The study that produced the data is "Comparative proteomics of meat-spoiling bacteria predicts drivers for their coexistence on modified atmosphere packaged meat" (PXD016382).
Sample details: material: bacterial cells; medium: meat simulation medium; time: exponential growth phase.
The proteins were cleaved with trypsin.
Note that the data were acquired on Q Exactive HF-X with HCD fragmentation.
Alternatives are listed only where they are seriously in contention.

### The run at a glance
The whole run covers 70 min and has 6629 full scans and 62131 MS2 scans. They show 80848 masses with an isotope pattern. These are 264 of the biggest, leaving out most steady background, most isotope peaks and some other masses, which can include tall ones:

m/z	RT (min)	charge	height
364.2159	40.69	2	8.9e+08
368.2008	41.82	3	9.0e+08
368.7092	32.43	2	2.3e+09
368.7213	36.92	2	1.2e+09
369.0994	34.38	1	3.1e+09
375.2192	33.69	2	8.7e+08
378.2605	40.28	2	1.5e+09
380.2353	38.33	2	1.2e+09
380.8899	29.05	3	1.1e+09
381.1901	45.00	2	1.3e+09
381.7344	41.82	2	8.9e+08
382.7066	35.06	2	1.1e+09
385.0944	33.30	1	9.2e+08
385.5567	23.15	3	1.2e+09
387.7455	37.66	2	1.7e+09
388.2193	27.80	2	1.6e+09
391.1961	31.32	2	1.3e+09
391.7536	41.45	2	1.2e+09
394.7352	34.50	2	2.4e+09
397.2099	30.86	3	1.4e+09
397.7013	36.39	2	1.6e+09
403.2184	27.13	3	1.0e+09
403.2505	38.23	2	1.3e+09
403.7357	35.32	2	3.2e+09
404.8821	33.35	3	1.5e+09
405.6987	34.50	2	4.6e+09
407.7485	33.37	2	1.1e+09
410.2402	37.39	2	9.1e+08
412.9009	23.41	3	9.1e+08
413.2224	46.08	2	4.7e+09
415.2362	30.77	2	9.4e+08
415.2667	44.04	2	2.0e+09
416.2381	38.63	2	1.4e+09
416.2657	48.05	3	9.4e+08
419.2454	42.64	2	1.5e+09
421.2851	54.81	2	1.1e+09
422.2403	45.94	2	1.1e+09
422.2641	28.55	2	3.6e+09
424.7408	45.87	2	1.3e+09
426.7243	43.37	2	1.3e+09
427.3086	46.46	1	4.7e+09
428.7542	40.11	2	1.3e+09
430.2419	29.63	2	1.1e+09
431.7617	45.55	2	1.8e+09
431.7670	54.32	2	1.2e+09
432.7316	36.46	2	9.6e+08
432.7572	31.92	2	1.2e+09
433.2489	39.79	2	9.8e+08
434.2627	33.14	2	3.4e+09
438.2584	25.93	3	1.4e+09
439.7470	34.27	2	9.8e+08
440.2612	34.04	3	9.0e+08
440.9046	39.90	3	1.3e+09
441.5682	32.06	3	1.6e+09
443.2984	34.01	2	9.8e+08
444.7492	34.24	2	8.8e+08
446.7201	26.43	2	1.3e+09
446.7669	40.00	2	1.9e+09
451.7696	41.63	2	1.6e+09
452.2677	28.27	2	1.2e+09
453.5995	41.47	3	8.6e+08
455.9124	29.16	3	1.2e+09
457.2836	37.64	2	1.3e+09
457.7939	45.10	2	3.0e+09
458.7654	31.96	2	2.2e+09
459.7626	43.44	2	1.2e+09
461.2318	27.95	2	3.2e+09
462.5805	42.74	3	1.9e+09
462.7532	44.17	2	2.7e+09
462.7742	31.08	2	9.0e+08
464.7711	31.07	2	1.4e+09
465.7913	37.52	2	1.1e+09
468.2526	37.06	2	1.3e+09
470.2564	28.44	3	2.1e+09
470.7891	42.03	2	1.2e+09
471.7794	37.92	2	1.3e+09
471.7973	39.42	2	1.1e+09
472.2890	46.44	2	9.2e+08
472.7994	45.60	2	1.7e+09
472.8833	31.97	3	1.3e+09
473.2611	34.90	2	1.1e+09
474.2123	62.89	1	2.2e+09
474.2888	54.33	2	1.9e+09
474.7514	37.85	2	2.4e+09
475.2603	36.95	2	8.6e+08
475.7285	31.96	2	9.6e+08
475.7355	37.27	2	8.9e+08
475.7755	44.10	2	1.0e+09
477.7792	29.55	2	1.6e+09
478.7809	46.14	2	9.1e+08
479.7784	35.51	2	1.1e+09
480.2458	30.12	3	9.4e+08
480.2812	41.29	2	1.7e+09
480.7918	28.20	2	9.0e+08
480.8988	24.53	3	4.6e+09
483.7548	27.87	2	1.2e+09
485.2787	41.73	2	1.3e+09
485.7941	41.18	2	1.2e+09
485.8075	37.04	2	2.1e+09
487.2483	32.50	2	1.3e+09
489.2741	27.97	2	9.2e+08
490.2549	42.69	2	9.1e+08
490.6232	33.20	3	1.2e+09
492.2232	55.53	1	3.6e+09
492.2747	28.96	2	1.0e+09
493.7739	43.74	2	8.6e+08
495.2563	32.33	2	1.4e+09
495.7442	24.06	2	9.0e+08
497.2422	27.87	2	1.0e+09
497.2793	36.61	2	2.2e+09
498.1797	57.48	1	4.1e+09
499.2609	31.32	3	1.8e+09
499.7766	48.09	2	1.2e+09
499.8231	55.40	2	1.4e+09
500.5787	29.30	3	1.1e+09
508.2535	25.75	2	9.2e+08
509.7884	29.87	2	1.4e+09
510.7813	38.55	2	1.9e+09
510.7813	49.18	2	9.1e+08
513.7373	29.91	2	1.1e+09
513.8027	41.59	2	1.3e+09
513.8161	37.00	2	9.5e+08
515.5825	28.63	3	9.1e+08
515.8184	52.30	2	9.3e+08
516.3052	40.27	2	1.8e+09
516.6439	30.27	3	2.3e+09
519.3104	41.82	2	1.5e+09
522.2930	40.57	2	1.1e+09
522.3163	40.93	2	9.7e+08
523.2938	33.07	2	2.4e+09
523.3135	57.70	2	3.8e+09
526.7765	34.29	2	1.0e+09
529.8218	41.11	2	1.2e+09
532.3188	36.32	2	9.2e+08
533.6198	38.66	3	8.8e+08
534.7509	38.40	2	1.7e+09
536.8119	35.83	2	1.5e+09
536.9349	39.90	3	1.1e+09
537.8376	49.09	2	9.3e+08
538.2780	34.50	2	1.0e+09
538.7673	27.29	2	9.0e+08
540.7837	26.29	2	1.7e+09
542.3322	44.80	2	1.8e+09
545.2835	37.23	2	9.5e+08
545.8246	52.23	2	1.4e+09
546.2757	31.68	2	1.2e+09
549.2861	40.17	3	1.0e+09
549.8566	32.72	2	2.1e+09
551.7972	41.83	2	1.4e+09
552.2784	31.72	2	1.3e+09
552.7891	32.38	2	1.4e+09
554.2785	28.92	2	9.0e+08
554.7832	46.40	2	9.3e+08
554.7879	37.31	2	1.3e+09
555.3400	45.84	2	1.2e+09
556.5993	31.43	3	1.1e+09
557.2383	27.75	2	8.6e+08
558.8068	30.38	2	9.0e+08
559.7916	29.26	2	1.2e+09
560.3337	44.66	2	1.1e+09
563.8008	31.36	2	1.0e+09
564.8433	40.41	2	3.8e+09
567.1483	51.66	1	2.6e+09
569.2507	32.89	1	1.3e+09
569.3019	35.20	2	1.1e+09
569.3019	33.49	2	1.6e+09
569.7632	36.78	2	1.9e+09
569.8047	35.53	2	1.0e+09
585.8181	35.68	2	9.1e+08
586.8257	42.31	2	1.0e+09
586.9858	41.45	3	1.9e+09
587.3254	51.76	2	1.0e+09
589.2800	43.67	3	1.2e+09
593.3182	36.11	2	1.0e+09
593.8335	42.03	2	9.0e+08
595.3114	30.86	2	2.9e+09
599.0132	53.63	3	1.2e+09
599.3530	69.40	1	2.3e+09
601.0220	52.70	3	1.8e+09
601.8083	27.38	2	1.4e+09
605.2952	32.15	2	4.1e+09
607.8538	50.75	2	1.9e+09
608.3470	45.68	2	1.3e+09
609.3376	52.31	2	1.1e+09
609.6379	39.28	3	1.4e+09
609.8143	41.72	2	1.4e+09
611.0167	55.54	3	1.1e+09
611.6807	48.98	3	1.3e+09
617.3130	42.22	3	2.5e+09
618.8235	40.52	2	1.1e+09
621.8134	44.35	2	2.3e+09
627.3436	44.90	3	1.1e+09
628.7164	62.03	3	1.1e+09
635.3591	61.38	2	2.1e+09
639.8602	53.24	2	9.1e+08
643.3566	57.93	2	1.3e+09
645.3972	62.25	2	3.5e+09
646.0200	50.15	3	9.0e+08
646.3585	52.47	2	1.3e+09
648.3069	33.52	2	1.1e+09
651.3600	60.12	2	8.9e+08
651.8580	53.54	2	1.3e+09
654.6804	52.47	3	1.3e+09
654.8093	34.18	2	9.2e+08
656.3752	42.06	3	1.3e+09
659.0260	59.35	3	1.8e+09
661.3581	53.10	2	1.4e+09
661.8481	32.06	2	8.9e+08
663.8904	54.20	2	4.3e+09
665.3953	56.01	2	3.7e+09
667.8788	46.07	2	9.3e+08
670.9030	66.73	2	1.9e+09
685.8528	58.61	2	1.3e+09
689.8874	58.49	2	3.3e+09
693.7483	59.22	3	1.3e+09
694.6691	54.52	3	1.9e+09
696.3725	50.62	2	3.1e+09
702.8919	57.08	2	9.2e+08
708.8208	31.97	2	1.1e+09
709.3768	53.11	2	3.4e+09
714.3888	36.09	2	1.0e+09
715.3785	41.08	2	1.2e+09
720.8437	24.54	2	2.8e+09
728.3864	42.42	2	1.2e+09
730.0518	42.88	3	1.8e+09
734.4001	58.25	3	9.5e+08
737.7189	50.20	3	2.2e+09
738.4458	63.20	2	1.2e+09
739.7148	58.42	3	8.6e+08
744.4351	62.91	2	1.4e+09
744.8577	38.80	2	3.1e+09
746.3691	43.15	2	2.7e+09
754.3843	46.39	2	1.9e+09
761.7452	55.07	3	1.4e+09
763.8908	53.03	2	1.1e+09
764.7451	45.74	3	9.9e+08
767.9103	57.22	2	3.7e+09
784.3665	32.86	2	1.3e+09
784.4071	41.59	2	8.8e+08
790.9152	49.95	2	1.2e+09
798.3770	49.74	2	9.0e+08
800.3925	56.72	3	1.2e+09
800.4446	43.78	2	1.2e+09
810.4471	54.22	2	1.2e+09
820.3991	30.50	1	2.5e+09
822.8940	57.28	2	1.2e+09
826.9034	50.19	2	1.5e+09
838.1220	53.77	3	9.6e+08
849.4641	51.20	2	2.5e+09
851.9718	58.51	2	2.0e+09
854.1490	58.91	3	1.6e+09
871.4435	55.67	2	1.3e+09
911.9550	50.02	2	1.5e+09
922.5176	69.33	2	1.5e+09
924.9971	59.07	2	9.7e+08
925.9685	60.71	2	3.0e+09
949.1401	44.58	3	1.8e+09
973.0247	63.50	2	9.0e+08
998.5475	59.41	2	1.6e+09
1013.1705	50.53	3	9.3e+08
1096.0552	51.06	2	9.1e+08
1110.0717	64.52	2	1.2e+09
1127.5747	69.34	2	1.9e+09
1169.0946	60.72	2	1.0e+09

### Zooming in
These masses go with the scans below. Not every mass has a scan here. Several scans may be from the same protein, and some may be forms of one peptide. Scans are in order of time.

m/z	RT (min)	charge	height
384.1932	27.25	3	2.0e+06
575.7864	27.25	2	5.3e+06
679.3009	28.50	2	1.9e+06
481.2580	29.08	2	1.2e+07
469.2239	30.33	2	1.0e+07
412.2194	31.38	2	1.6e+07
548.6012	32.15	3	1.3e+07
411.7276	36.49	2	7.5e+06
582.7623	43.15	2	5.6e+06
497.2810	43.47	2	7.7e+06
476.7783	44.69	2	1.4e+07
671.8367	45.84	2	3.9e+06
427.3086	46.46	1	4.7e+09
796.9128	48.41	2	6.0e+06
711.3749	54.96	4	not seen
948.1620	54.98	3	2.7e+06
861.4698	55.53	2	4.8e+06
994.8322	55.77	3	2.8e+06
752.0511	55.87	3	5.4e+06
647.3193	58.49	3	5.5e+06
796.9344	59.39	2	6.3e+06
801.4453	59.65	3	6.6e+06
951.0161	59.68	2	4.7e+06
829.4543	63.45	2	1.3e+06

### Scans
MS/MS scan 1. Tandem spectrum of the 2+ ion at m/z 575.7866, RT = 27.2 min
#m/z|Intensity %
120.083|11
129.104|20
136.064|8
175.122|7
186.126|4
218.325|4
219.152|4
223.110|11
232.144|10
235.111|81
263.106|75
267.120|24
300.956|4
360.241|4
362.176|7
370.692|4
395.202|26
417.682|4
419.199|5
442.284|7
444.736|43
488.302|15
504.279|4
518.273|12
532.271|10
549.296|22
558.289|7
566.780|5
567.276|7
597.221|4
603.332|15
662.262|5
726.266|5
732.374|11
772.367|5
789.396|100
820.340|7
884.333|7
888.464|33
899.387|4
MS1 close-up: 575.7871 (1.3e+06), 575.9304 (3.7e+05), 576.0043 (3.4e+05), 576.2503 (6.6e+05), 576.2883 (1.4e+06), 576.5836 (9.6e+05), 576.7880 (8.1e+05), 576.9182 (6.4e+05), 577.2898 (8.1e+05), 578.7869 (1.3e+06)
Proposed peptide: DFVGEDQKGR
Chance of being right: 0.99
Alternative assignments: n/a
From: Ribonuclease Z (rnz, A0AAW9K7B1)
Explained peaks:
175.122,y1
232.144,y2
360.241,y3
488.302,y4
603.332,y5
732.374,y6
789.396,y7
395.202,y7++
888.464,y8
444.736,y8++
518.273,y9++
263.106,b2
362.176,b3
419.199,b4
772.367,y7-NH3
235.111,a2
566.780,precursor-H2O++
567.276,precursor-NH3++
186.126,int(KG)
120.083,immonium F

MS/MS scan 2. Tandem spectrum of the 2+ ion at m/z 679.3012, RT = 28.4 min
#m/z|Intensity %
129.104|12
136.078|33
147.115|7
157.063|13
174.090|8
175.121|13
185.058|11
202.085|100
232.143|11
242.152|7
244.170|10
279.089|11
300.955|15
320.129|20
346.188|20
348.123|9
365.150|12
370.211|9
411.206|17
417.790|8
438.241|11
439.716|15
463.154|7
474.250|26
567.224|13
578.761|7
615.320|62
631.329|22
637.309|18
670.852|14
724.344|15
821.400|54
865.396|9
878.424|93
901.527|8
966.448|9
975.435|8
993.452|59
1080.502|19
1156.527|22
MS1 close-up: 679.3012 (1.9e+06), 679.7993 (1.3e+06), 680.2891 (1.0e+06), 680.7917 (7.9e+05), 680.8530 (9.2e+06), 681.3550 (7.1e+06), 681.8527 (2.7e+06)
Proposed peptide: SNYDGPSYQNGR
Chance of being right: 0.99
Alternative assignments: n/a
From: DNA translocase FtsK (RAK27_15675, A0AAW9K661)
Explained peaks:
175.121,y1
232.143,y2
346.188,y3
474.250,y4
637.309,y5
724.344,y6
821.400,y7
411.206,y7++
878.424,y8
439.716,y8++
993.452,y9
578.761,y10++
202.085,b2
365.150,b3
975.435,y9-H2O
185.058,b2-NH3
348.123,b3-NH3
463.154,b4-NH3
174.090,a2
136.078,immonium Y

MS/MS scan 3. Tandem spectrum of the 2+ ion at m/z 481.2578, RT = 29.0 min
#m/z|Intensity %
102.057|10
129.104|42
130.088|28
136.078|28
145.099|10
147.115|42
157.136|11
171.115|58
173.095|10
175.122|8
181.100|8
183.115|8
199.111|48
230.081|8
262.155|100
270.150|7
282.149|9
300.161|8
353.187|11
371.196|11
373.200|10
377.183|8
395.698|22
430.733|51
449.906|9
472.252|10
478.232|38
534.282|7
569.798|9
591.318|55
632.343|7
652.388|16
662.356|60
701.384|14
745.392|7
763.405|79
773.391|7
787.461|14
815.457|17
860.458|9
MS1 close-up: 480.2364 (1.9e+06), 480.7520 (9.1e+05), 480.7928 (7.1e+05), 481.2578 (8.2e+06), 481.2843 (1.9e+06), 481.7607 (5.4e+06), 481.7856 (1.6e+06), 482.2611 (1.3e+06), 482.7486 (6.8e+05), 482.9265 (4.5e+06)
Proposed peptide: TPTALTDSR
Chance of being right: 0.99
Alternative assignments: n/a
From: DNA translocase FtsK (RAK27_15675, A0AAW9K661)
Explained peaks:
175.122,y1
262.155,y2
377.183,y3
478.232,y4
591.318,y5
662.356,y6
763.405,y7
860.458,y8
430.733,y8++
199.111,b2
300.161,b3
371.196,b4
745.392,y7-H2O
373.200,y7-H2O++
181.100,b2-H2O
282.149,b3-H2O
353.187,b4-H2O
171.115,a2
472.252,precursor-H2O++
145.099,int(TA-CO)
173.095,int(TA)
270.150,int(PTA)

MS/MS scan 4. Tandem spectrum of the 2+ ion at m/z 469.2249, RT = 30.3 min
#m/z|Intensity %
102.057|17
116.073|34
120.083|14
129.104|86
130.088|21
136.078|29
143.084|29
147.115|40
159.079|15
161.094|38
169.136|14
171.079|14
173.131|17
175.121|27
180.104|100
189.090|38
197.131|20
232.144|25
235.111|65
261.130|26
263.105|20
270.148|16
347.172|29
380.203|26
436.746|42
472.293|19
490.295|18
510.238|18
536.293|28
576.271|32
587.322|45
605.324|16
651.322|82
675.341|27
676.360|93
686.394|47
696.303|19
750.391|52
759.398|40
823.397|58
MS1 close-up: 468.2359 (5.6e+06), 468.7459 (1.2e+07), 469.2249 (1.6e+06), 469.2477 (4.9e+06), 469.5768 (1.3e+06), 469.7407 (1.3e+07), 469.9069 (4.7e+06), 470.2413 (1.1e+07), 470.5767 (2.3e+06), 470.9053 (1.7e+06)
Against scan 1, this peptide measures about 213.12 Da lighter. The peaks in common include scan 1's b2. Moved by the same mass: scan 1's y3 to 147.115 (y1 here), y7 to 576.271 (y5 here), y8 to 675.341 (y6 here).
Proposed peptide: DFVGEDQK
Chance of being right: 0.90
Alternative assignments: n/a
From: Ribonuclease Z (rnz, A0AAW9K7B1)
Explained peaks:
147.115,y1
576.271,y5
675.341,y6
263.105,b2
130.088,y1-NH3
235.111,a2
120.083,immonium F

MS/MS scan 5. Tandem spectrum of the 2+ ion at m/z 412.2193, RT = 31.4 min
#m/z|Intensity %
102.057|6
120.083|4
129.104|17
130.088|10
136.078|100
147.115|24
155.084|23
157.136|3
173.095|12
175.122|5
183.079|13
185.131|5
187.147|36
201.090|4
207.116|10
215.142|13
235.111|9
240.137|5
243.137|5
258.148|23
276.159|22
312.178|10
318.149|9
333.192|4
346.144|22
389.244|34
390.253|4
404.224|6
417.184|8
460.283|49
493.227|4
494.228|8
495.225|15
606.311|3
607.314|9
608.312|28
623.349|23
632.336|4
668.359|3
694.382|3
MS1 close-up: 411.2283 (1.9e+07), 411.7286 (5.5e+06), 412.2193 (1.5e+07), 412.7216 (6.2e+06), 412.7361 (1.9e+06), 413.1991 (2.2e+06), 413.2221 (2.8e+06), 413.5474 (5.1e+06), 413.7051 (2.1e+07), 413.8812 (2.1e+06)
Proposed peptide: EAYALEK
Chance of being right: 0.98
Alternative assignments: n/a
From: Ribonuclease Z (rnz, A0AAW9K7B1)
Explained peaks:
147.115,y1
276.159,y2
389.244,y3
460.283,y4
623.349,y5
312.178,y5++
694.382,y6
201.090,b2
129.104,y1-H2O
130.088,y1-NH3
258.148,y2-H2O
183.079,b2-H2O
346.144,b3-H2O
417.184,b4-H2O
102.057,a1
173.095,a2
157.136,int(AL-CO)
185.131,int(AL)
207.116,int(AY-CO)
215.142,int(LE-CO)
235.111,int(AY)
243.137,int(LE)
136.078,immonium Y

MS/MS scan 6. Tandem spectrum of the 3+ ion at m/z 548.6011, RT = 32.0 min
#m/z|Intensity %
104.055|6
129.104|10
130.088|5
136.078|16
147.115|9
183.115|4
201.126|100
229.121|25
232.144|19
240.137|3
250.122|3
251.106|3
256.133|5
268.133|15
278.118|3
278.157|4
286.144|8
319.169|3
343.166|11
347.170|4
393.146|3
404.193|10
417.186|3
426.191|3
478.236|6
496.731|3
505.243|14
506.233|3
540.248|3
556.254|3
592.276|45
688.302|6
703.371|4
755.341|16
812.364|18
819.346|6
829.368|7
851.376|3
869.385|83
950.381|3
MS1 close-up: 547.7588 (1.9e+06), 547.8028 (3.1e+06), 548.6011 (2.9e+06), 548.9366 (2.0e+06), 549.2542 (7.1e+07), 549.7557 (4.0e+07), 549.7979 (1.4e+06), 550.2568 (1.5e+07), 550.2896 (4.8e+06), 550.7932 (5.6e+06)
Proposed peptide: DYHHSTSLDAAEVAK
Chance of being right: 0.60
Alternative assignments: anything else 0.40
From: Ribonuclease Z (rnz, A0AAW9K7B1), if the peptide is right
Explained peaks:
147.115,y1
703.371,y7
130.088,y1-NH3
201.126,y2-NH3
251.106,a2
136.078,immonium Y

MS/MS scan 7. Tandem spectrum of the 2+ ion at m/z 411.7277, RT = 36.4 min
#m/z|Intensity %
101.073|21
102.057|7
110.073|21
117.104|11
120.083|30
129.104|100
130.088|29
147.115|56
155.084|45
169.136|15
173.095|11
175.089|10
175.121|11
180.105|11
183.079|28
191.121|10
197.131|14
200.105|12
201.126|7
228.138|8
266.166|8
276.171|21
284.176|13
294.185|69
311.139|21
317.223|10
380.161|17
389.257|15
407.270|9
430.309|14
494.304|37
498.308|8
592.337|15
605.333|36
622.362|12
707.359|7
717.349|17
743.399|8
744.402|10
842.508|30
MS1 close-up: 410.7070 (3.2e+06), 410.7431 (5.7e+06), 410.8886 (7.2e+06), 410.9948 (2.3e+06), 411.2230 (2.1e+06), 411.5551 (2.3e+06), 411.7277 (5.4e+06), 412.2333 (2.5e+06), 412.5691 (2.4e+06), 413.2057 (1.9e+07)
Proposed peptide: EAQSIFK
Chance of being right: 0.95
Alternative assignments: n/a
From: Ribonuclease Z (rnz, A0AAW9K7B1)
Explained peaks:
147.115,y1
294.185,y2
407.270,y3
494.304,y4
622.362,y5
129.104,y1-H2O
130.088,y1-NH3
605.333,y5-NH3
183.079,b2-H2O
311.139,b3-H2O
102.057,a1
173.095,a2
200.105,int(AQ)
201.126,int(SI)
101.073,immonium Q
120.083,immonium F

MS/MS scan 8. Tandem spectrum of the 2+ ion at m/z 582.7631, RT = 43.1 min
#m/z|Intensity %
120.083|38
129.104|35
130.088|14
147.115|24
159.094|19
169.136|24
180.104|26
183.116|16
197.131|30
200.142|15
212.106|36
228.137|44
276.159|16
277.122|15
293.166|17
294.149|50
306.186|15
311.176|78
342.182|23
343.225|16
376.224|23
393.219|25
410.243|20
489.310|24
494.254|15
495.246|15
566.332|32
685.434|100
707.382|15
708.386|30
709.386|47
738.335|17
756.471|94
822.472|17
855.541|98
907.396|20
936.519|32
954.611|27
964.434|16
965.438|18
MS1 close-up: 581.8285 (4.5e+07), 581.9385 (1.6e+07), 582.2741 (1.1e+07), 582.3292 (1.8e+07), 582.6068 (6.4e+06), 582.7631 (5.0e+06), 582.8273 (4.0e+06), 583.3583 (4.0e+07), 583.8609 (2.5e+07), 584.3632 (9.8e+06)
Proposed peptide: WAVDEMEER
Chance of being right: 0.60
Alternative assignments: anything else 0.40
From: DNA translocase FtsK (RAK27_15675, A0AAW9K661), if the peptide is right
Explained peaks:
907.396,y7
159.094,immonium W

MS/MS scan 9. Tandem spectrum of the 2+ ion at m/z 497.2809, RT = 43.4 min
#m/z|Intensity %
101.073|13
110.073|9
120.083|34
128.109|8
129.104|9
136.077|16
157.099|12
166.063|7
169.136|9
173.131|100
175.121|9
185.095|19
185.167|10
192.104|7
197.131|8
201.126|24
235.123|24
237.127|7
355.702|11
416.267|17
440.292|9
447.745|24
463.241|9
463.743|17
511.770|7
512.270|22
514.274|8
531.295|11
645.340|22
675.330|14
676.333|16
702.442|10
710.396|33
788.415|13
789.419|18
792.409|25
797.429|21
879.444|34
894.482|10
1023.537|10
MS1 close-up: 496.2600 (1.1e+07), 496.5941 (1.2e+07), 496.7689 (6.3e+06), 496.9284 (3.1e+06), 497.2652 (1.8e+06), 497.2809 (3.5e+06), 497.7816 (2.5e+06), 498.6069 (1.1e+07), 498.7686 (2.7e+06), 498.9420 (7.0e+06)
Proposed peptide: VPSPVYGFK
Chance of being right: 0.99
Alternative assignments: n/a
From: DNA translocase FtsK (RAK27_15675, A0AAW9K661)
Explained peaks:
514.274,y4
710.396,y6
355.702,y6++
797.429,y7
894.482,y8
447.745,y8++
197.131,b2
129.104,y1-H2O
169.136,a2
120.083,immonium F
136.077,immonium Y
Probable co-eluting peptide: ISFNDGLAR, 2+, precursor 496.77. Ions: y1 175.121, b2 201.126, y4 416.267, y5 531.295, y6 645.340, y7 792.409, y8 879.444

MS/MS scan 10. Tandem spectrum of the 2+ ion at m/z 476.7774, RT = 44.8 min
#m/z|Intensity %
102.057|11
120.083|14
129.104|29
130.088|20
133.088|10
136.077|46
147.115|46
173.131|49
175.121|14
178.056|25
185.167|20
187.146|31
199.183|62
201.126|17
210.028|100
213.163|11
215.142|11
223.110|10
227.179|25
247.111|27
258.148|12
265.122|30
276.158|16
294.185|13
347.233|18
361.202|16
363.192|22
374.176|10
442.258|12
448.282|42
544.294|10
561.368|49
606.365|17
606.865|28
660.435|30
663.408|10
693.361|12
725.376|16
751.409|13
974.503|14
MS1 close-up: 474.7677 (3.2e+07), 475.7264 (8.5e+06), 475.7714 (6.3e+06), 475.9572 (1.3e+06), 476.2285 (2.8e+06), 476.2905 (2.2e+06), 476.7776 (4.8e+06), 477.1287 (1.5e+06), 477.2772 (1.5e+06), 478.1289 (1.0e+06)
Proposed peptide: EYVLTSLK
Chance of being right: 0.95
Alternative assignments: n/a
From: Ribonuclease Z (rnz, A0AAW9K7B1)
Explained peaks:
147.115,y1
347.233,y3
448.282,y4
561.368,y5
660.435,y6
129.104,y1-H2O
130.088,y1-NH3
374.176,b3-H2O
102.057,a1
265.122,a2
136.077,immonium Y

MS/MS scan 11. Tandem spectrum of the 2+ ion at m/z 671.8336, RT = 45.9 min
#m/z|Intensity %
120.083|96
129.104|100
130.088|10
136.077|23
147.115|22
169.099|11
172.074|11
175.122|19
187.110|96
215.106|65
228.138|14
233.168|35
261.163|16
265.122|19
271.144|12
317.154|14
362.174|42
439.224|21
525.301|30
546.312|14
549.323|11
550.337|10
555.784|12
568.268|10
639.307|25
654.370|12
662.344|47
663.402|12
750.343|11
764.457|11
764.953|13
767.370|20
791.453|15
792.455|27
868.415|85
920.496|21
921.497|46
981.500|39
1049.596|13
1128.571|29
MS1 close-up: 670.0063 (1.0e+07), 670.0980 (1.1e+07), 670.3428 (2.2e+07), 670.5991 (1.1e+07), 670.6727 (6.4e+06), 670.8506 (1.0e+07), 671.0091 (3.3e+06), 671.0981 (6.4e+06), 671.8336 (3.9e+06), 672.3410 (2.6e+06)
Proposed peptide: DVFLTQAEYEK
Chance of being right: 0.90
Alternative assignments: n/a
From: DNA translocase FtsK (RAK27_15675, A0AAW9K661)
Explained peaks:
147.115,y1
439.224,y3
568.268,y4
639.307,y5
767.370,y6
868.415,y7
981.500,y8
1128.571,y9
215.106,b2
362.174,b3
129.104,y1-H2O
130.088,y1-NH3
750.343,y6-NH3
555.784,y9-H2O++
187.110,a2
233.168,int(FL-CO)
261.163,int(FL)
120.083,immonium F
136.077,immonium Y

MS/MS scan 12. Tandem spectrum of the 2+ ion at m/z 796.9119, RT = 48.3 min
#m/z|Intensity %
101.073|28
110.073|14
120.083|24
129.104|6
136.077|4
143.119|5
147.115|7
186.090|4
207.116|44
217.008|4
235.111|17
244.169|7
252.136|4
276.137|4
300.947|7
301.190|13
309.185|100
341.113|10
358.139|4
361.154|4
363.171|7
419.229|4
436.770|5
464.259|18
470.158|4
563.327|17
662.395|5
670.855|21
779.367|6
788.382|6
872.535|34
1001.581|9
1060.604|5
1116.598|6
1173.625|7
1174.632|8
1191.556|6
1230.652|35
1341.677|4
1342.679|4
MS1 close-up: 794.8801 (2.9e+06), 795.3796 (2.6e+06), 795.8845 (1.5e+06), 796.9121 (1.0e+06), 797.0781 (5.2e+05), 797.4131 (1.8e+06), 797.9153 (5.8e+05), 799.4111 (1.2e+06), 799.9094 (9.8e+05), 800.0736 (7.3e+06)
Proposed peptide: SFQGGDEPLVVYGPK
Chance of being right: 0.99
Alternative assignments: n/a
From: Ribonuclease Z (rnz, A0AAW9K7B1)
Explained peaks:
147.115,y1
244.169,y2
301.190,y3
464.259,y4
563.327,y5
662.395,y6
872.535,y8
436.770,y8++
1001.581,y9
1173.625,y11
1230.652,y12
235.111,b2
363.171,b3
129.104,y1-H2O
1341.677,y13-NH3
670.855,y13-H2O++
207.116,a2
186.090,int(QG)
276.137,int(FQ)
358.139,int(QGGD)
101.073,immonium Q
120.083,immonium F
136.077,immonium Y
1174.632,y11 M+1
1342.679,y13-NH3 M+1

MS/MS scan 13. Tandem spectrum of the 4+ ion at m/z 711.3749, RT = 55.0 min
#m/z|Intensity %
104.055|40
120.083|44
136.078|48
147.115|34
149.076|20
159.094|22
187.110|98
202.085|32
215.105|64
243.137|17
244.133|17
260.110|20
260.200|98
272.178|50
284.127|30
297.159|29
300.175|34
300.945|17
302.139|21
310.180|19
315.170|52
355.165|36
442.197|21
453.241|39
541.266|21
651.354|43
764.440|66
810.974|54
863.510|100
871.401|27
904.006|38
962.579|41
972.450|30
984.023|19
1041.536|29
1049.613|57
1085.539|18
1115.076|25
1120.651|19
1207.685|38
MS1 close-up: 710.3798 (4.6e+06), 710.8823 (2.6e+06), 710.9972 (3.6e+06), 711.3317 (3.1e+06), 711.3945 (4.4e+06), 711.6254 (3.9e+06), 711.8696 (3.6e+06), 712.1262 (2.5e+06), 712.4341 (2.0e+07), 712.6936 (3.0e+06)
Proposed peptide: NSIWLFDC(cam)GEGTQQQILHTTLKPR
Chance of being right: 0.90
Alternative assignments: n/a
From: Ribonuclease Z (rnz, A0AAW9K7B1)
Explained peaks:
272.178,y2
810.974,y14++
904.006,y16++
984.023,y17++
1041.536,y18++
1115.076,y19++
202.085,b2
315.170,b3
297.159,b3-H2O
120.083,immonium F
159.094,immonium W

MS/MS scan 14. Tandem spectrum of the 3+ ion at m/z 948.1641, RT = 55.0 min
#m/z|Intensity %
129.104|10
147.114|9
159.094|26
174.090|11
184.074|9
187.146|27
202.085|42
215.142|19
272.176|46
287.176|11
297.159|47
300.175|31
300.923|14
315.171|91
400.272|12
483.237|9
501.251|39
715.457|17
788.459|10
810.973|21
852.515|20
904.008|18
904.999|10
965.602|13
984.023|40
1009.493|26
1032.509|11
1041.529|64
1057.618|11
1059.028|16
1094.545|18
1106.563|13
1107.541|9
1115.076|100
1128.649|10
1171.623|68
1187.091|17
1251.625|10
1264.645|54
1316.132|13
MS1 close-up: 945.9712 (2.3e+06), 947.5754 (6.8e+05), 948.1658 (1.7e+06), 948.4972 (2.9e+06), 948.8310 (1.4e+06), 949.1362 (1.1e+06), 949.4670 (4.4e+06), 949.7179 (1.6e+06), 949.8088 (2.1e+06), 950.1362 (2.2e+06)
Same neutral mass as scan 13, in a different charge state and at about the same time. The peaks in common include that scan's b2, b3, y2, y14++, y16++, y17++, y18++ and y19++.
Proposed peptide: NSIWLFDC(cam)GEGTQQQILHTTLKPR
Chance of being right: 0.99
Alternative assignments: n/a
From: Ribonuclease Z (rnz, A0AAW9K7B1)
Explained peaks:
272.176,y2
400.272,y3
715.457,y6
852.515,y7
965.602,y8
810.973,y14++
904.008,y16++
984.023,y17++
1041.529,y18++
1115.076,y19++
1171.623,y20++
202.085,b2
315.171,b3
501.251,b4
1106.563,y19-NH3++
184.074,b2-H2O
297.159,b3-H2O
483.237,b4-H2O
174.090,a2
287.176,a3
187.146,int(TL-CO)
215.142,int(TL)
300.175,int(IW)
159.094,immonium W

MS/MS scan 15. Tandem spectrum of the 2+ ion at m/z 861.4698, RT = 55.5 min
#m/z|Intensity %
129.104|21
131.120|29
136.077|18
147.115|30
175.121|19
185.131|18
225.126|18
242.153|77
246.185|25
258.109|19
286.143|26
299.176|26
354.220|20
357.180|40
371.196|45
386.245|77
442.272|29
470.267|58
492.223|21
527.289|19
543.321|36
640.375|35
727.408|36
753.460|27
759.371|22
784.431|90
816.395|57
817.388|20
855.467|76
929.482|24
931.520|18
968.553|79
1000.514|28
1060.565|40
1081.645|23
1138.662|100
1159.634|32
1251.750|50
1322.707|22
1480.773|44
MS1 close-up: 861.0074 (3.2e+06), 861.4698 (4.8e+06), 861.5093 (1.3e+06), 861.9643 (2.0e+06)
Proposed peptide: IQGTYVENEIDTIVK
Chance of being right: 0.90
Alternative assignments: n/a
From: DNA translocase FtsK (RAK27_15675, A0AAW9K661)
Explained peaks:
147.115,y1
246.185,y2
931.520,y8
1060.565,y9
1159.634,y10
1322.707,y11
1480.773,y13
242.153,b2
299.176,b3
129.104,y1-H2O
225.126,b2-NH3
357.180,int(NEI)
136.077,immonium Y
Probable co-eluting peptide: LAGEVIGIIAGPSPAEVK, 2+, precursor 861.01. Ions: b2 185.131, b4 371.196, b5 470.267, y5 543.321, b7 640.375, y7 727.408, b8 753.460, y8 784.431, y9 855.467, y10 968.553, y11 1081.645, y12 1138.662, y13 1251.750

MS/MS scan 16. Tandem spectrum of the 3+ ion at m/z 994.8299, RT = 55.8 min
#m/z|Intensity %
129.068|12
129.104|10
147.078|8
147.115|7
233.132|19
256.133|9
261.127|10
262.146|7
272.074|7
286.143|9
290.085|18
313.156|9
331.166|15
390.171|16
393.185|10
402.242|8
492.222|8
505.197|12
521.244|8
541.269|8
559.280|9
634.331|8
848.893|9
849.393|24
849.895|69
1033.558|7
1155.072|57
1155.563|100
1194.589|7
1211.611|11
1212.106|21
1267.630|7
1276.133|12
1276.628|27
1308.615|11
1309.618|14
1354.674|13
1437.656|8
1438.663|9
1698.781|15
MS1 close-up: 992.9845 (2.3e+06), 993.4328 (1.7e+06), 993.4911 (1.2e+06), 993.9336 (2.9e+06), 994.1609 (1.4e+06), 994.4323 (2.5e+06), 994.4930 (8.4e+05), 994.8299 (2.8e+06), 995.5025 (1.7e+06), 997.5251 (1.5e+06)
Proposed peptide: SSVGVEIPNC(cam)NSRPVMLSEVMNSQAFK as its M+2 isotope
Chance of being right: 0.15
Alternative assignments: SSVGVEIPN(deam)C(cam)NSRPVMLSEVMNSQAFK as its M+1 isotope 0.15; SSVGVEIPNC(cam)N(deam)SRPVMLSEVMNSQAFK as its M+1 isotope 0.15; SSVGVEIPNC(cam)NSRPVMLSEVMN(deam)SQAFK as its M+1 isotope 0.15; anything else 0.40
From: DNA translocase FtsK (RAK27_15675, A0AAW9K661), if the peptide is right
Explained peaks (first sequence):
147.115,y1
1155.072,y20++
1211.611,y21++
1276.133,y22++
331.166,b4
559.280,b6
1308.615,b24++
129.104,y1-H2O
1267.630,y22-NH3++
256.133,b3-H2O
313.156,b4-H2O
541.269,b6-H2O
147.078,a2
1212.106,y21++ M+1
1276.628,y22++ M+1

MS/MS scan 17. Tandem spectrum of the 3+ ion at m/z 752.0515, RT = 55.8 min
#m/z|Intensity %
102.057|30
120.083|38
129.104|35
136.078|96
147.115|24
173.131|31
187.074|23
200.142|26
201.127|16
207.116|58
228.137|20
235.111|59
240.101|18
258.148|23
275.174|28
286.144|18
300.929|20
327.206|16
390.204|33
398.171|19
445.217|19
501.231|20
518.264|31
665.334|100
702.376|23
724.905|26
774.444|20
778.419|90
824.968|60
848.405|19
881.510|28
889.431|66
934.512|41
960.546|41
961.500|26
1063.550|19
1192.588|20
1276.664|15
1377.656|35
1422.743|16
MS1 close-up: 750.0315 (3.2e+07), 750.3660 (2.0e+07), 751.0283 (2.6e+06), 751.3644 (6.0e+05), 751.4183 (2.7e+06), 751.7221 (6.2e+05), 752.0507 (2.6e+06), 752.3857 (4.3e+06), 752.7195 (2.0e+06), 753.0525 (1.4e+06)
Proposed peptide: YALSFHEITEEGVLFQDQK
Chance of being right: 0.99
Alternative assignments: n/a
From: Ribonuclease Z (rnz, A0AAW9K7B1)
Explained peaks:
147.115,y1
275.174,y2
390.204,y3
518.264,y4
665.334,y5
778.419,y6
934.512,y8
1063.550,y9
235.111,b2
848.405,b7
961.500,b8
1377.656,b12
129.104,y1-H2O
258.148,y2-NH3
207.116,a2
173.131,int(LS-CO)
187.074,int(EG)
201.127,int(LS)
286.144,int(EGV)
102.057,immonium E
120.083,immonium F
136.078,immonium Y

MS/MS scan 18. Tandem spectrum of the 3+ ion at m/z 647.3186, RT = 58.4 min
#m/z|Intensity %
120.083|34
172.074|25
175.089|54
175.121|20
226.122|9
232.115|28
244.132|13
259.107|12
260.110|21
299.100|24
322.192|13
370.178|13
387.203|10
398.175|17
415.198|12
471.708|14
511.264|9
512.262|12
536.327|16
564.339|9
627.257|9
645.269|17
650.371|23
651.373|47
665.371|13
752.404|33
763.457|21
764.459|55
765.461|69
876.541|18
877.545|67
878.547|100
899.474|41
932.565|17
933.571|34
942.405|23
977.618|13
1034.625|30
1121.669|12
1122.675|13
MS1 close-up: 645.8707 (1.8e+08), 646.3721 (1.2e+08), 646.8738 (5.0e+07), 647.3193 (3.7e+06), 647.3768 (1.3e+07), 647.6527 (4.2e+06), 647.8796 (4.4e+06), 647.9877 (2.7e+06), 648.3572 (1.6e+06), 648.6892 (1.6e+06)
Proposed peptide: EGHYSAPEAVFSEFLTR
Chance of being right: 0.90
Alternative assignments: n/a
From: DNA translocase FtsK (RAK27_15675, A0AAW9K661)
Explained peaks:
175.121,y1
536.327,y4
665.371,y5
752.404,y6
899.474,y7
645.269,b6
942.405,b9
471.708,b9++
627.257,b6-H2O
120.083,immonium F
Probable co-eluting peptide: GNSGVILSQIFR, 2+, precursor 645.87. Ions: b2 172.074, b3 259.107, y2 322.192, b5 415.198, y5 650.371, y6 763.457, y7 876.541

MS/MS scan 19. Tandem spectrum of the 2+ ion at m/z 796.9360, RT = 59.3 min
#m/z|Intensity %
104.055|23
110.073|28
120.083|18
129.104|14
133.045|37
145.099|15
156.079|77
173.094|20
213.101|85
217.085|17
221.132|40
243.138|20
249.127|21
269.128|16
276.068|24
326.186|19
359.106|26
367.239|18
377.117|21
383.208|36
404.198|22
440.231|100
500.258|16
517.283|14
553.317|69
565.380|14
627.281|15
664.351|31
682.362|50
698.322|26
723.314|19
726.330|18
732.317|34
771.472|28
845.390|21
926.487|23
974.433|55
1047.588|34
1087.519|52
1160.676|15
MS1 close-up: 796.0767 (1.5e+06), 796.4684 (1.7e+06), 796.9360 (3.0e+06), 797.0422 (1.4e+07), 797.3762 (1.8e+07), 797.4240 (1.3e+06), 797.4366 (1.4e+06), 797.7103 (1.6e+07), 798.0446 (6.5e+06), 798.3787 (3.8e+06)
Proposed peptide: GPNYLFEPETLLAK as its M+1 isotope
Chance of being right: 0.50
Alternative assignments: anything else 0.50
From: DNA translocase FtsK (RAK27_15675, A0AAW9K661), if the peptide is right
Explained peaks:
771.472,y7
1047.588,y9
1160.676,y10
269.128,b3
129.104,y1-H2O
120.083,immonium F

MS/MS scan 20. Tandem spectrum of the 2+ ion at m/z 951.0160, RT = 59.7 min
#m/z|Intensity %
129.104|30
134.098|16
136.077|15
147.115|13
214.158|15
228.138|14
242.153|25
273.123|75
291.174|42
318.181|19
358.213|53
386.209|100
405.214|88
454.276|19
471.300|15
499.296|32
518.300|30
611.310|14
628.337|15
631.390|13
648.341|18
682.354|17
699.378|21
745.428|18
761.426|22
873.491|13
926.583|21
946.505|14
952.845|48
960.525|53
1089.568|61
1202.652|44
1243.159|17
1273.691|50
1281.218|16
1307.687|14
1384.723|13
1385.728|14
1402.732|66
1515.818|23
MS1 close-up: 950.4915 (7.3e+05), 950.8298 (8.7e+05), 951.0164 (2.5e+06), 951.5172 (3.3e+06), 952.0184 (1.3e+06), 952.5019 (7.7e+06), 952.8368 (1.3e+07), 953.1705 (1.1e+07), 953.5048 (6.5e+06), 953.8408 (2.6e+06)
Proposed peptide: ASNLIEALESQNLISGNK
Chance of being right: 0.99
Alternative assignments: n/a
From: DNA translocase FtsK (RAK27_15675, A0AAW9K661)
Explained peaks:
147.115,y1
318.181,y3
405.214,y4
518.300,y5
631.390,y6
745.428,y7
873.491,y8
960.525,y9
1089.568,y10
1202.652,y11
1273.691,y12
1402.732,y13
1515.818,y14
273.123,b3
386.209,b4
499.296,b5
628.337,b6
699.378,b7
129.104,y1-H2O
1384.723,y13-H2O
611.310,b6-NH3
682.354,b7-NH3
358.213,a4
471.300,a5
228.138,int(NL)
1385.728,y13-H2O M+1

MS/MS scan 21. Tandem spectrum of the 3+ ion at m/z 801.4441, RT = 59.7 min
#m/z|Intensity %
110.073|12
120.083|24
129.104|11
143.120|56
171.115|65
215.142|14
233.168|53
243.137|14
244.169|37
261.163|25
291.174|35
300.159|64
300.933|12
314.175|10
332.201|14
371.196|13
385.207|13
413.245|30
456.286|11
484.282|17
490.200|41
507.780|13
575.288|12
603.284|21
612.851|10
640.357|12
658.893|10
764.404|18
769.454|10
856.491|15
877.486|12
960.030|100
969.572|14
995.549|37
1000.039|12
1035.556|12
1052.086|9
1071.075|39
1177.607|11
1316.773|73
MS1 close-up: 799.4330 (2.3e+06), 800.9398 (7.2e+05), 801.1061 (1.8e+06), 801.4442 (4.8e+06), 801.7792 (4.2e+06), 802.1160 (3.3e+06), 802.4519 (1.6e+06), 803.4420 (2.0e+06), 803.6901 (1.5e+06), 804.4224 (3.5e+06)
Proposed peptide: AVELAPYNDIPHLLSPVISEPK
Chance of being right: 0.90
Alternative assignments: n/a
From: DNA translocase FtsK (RAK27_15675, A0AAW9K661)
Explained peaks:
244.169,y2
769.454,y7
856.491,y8
969.572,y9
1316.773,y12
658.893,y12++
960.030,y17++
995.549,y18++
1052.086,y19++
171.115,b2
300.159,b3
413.245,b4
484.282,b5
129.104,y1-H2O
1071.075,b20-H2O++
143.120,a2
456.286,a5
215.142,int(EL-CO)
243.137,int(EL)
314.175,int(ELA)
490.200,int(PYND)
603.284,int(PYNDI)
110.073,immonium H

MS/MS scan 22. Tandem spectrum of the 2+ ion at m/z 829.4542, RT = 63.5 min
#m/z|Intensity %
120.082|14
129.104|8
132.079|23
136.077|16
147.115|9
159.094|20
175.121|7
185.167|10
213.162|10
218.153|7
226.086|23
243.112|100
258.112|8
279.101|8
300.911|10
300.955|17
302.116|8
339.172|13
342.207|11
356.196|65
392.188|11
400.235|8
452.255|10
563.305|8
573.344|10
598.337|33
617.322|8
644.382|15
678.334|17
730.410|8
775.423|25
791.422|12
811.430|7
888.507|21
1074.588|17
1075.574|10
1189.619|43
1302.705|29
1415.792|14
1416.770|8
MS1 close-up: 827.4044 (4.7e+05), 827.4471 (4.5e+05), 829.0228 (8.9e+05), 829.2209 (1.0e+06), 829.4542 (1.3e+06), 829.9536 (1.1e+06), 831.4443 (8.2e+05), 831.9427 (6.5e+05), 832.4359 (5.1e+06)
Proposed peptide: NQLIDWLMANQLAK
Chance of being right: 0.99
Alternative assignments: n/a
From: DNA alkylation repair protein (RAK27_13510, A0AAW9K651)
Explained peaks:
147.115,y1
218.153,y2
573.344,y5
644.382,y6
775.423,y7
888.507,y8
1074.588,y9
1189.619,y10
1302.705,y11
1415.792,y12
243.112,b2
356.196,b3
129.104,y1-H2O
226.086,b2-NH3
339.172,b3-NH3
452.255,b4-NH3
302.116,int(DW)
342.207,int(LID)
159.094,immonium W

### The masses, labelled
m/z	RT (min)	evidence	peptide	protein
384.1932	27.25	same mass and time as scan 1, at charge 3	DFVGEDQKGR	rnz
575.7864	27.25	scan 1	DFVGEDQKGR	rnz
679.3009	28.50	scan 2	SNYDGPSYQNGR	DNA translocase FtsK (A0AAW9K661)
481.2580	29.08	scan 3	TPTALTDSR	DNA translocase FtsK (A0AAW9K661)
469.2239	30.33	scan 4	DFVGEDQK	rnz
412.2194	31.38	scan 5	EAYALEK	rnz
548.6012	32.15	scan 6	DYHHSTSLDAAEVAK (uncertain)	rnz, if the peptide is right
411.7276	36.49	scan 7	EAQSIFK	rnz
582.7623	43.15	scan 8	WAVDEMEER (uncertain)	DNA translocase FtsK (A0AAW9K661), if the peptide is right
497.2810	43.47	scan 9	VPSPVYGFK	DNA translocase FtsK (A0AAW9K661)
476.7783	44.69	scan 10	EYVLTSLK	rnz
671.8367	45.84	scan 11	DVFLTQAEYEK	DNA translocase FtsK (A0AAW9K661)
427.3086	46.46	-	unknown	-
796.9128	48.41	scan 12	SFQGGDEPLVVYGPK	rnz
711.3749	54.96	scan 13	NSIWLFDC(cam)GEGTQQQILHTTLKPR	rnz
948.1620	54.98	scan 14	NSIWLFDC(cam)GEGTQQQILHTTLKPR	rnz
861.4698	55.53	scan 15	IQGTYVENEIDTIVK	DNA translocase FtsK (A0AAW9K661)
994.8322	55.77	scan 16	SSVGVEIPNC(cam)NSRPVMLSEVMNSQAFK as its M+2 isotope (only a guess)	DNA translocase FtsK (A0AAW9K661), if the peptide is right
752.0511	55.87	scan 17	YALSFHEITEEGVLFQDQK	rnz
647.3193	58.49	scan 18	EGHYSAPEAVFSEFLTR	DNA translocase FtsK (A0AAW9K661)
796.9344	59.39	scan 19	GPNYLFEPETLLAK as its M+1 isotope (uncertain)	DNA translocase FtsK (A0AAW9K661), if the peptide is right
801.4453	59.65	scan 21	AVELAPYNDIPHLLSPVISEPK	DNA translocase FtsK (A0AAW9K661)
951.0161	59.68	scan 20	ASNLIEALESQNLISGNK	DNA translocase FtsK (A0AAW9K661)
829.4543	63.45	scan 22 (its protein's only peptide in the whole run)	NQLIDWLMANQLAK	DNA alkylation repair protein (A0AAW9K651) (rests on one peptide)

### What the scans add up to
- Scans 1, 4, 5, 7, 10, 12, 13, 14 and 17: 8 peptides of Ribonuclease Z (rnz, A0AAW9K7B1). These scans cover residues 31-54, 80-94, 98-105, 113-131, 196-205 and 279-292 of its 312 residues. Scan 6 may belong here too.
- Scans 2, 3, 9, 11, 15, 18, 20 and 21: 8 peptides of DNA translocase FtsK (RAK27_15675, A0AAW9K661). These scans cover residues 2-13, 55-71, 115-123, 133-141, 631-652, 801-815, 875-892 and 898-908 of its 911 residues. Scans 8, 16 and 19 may belong here too.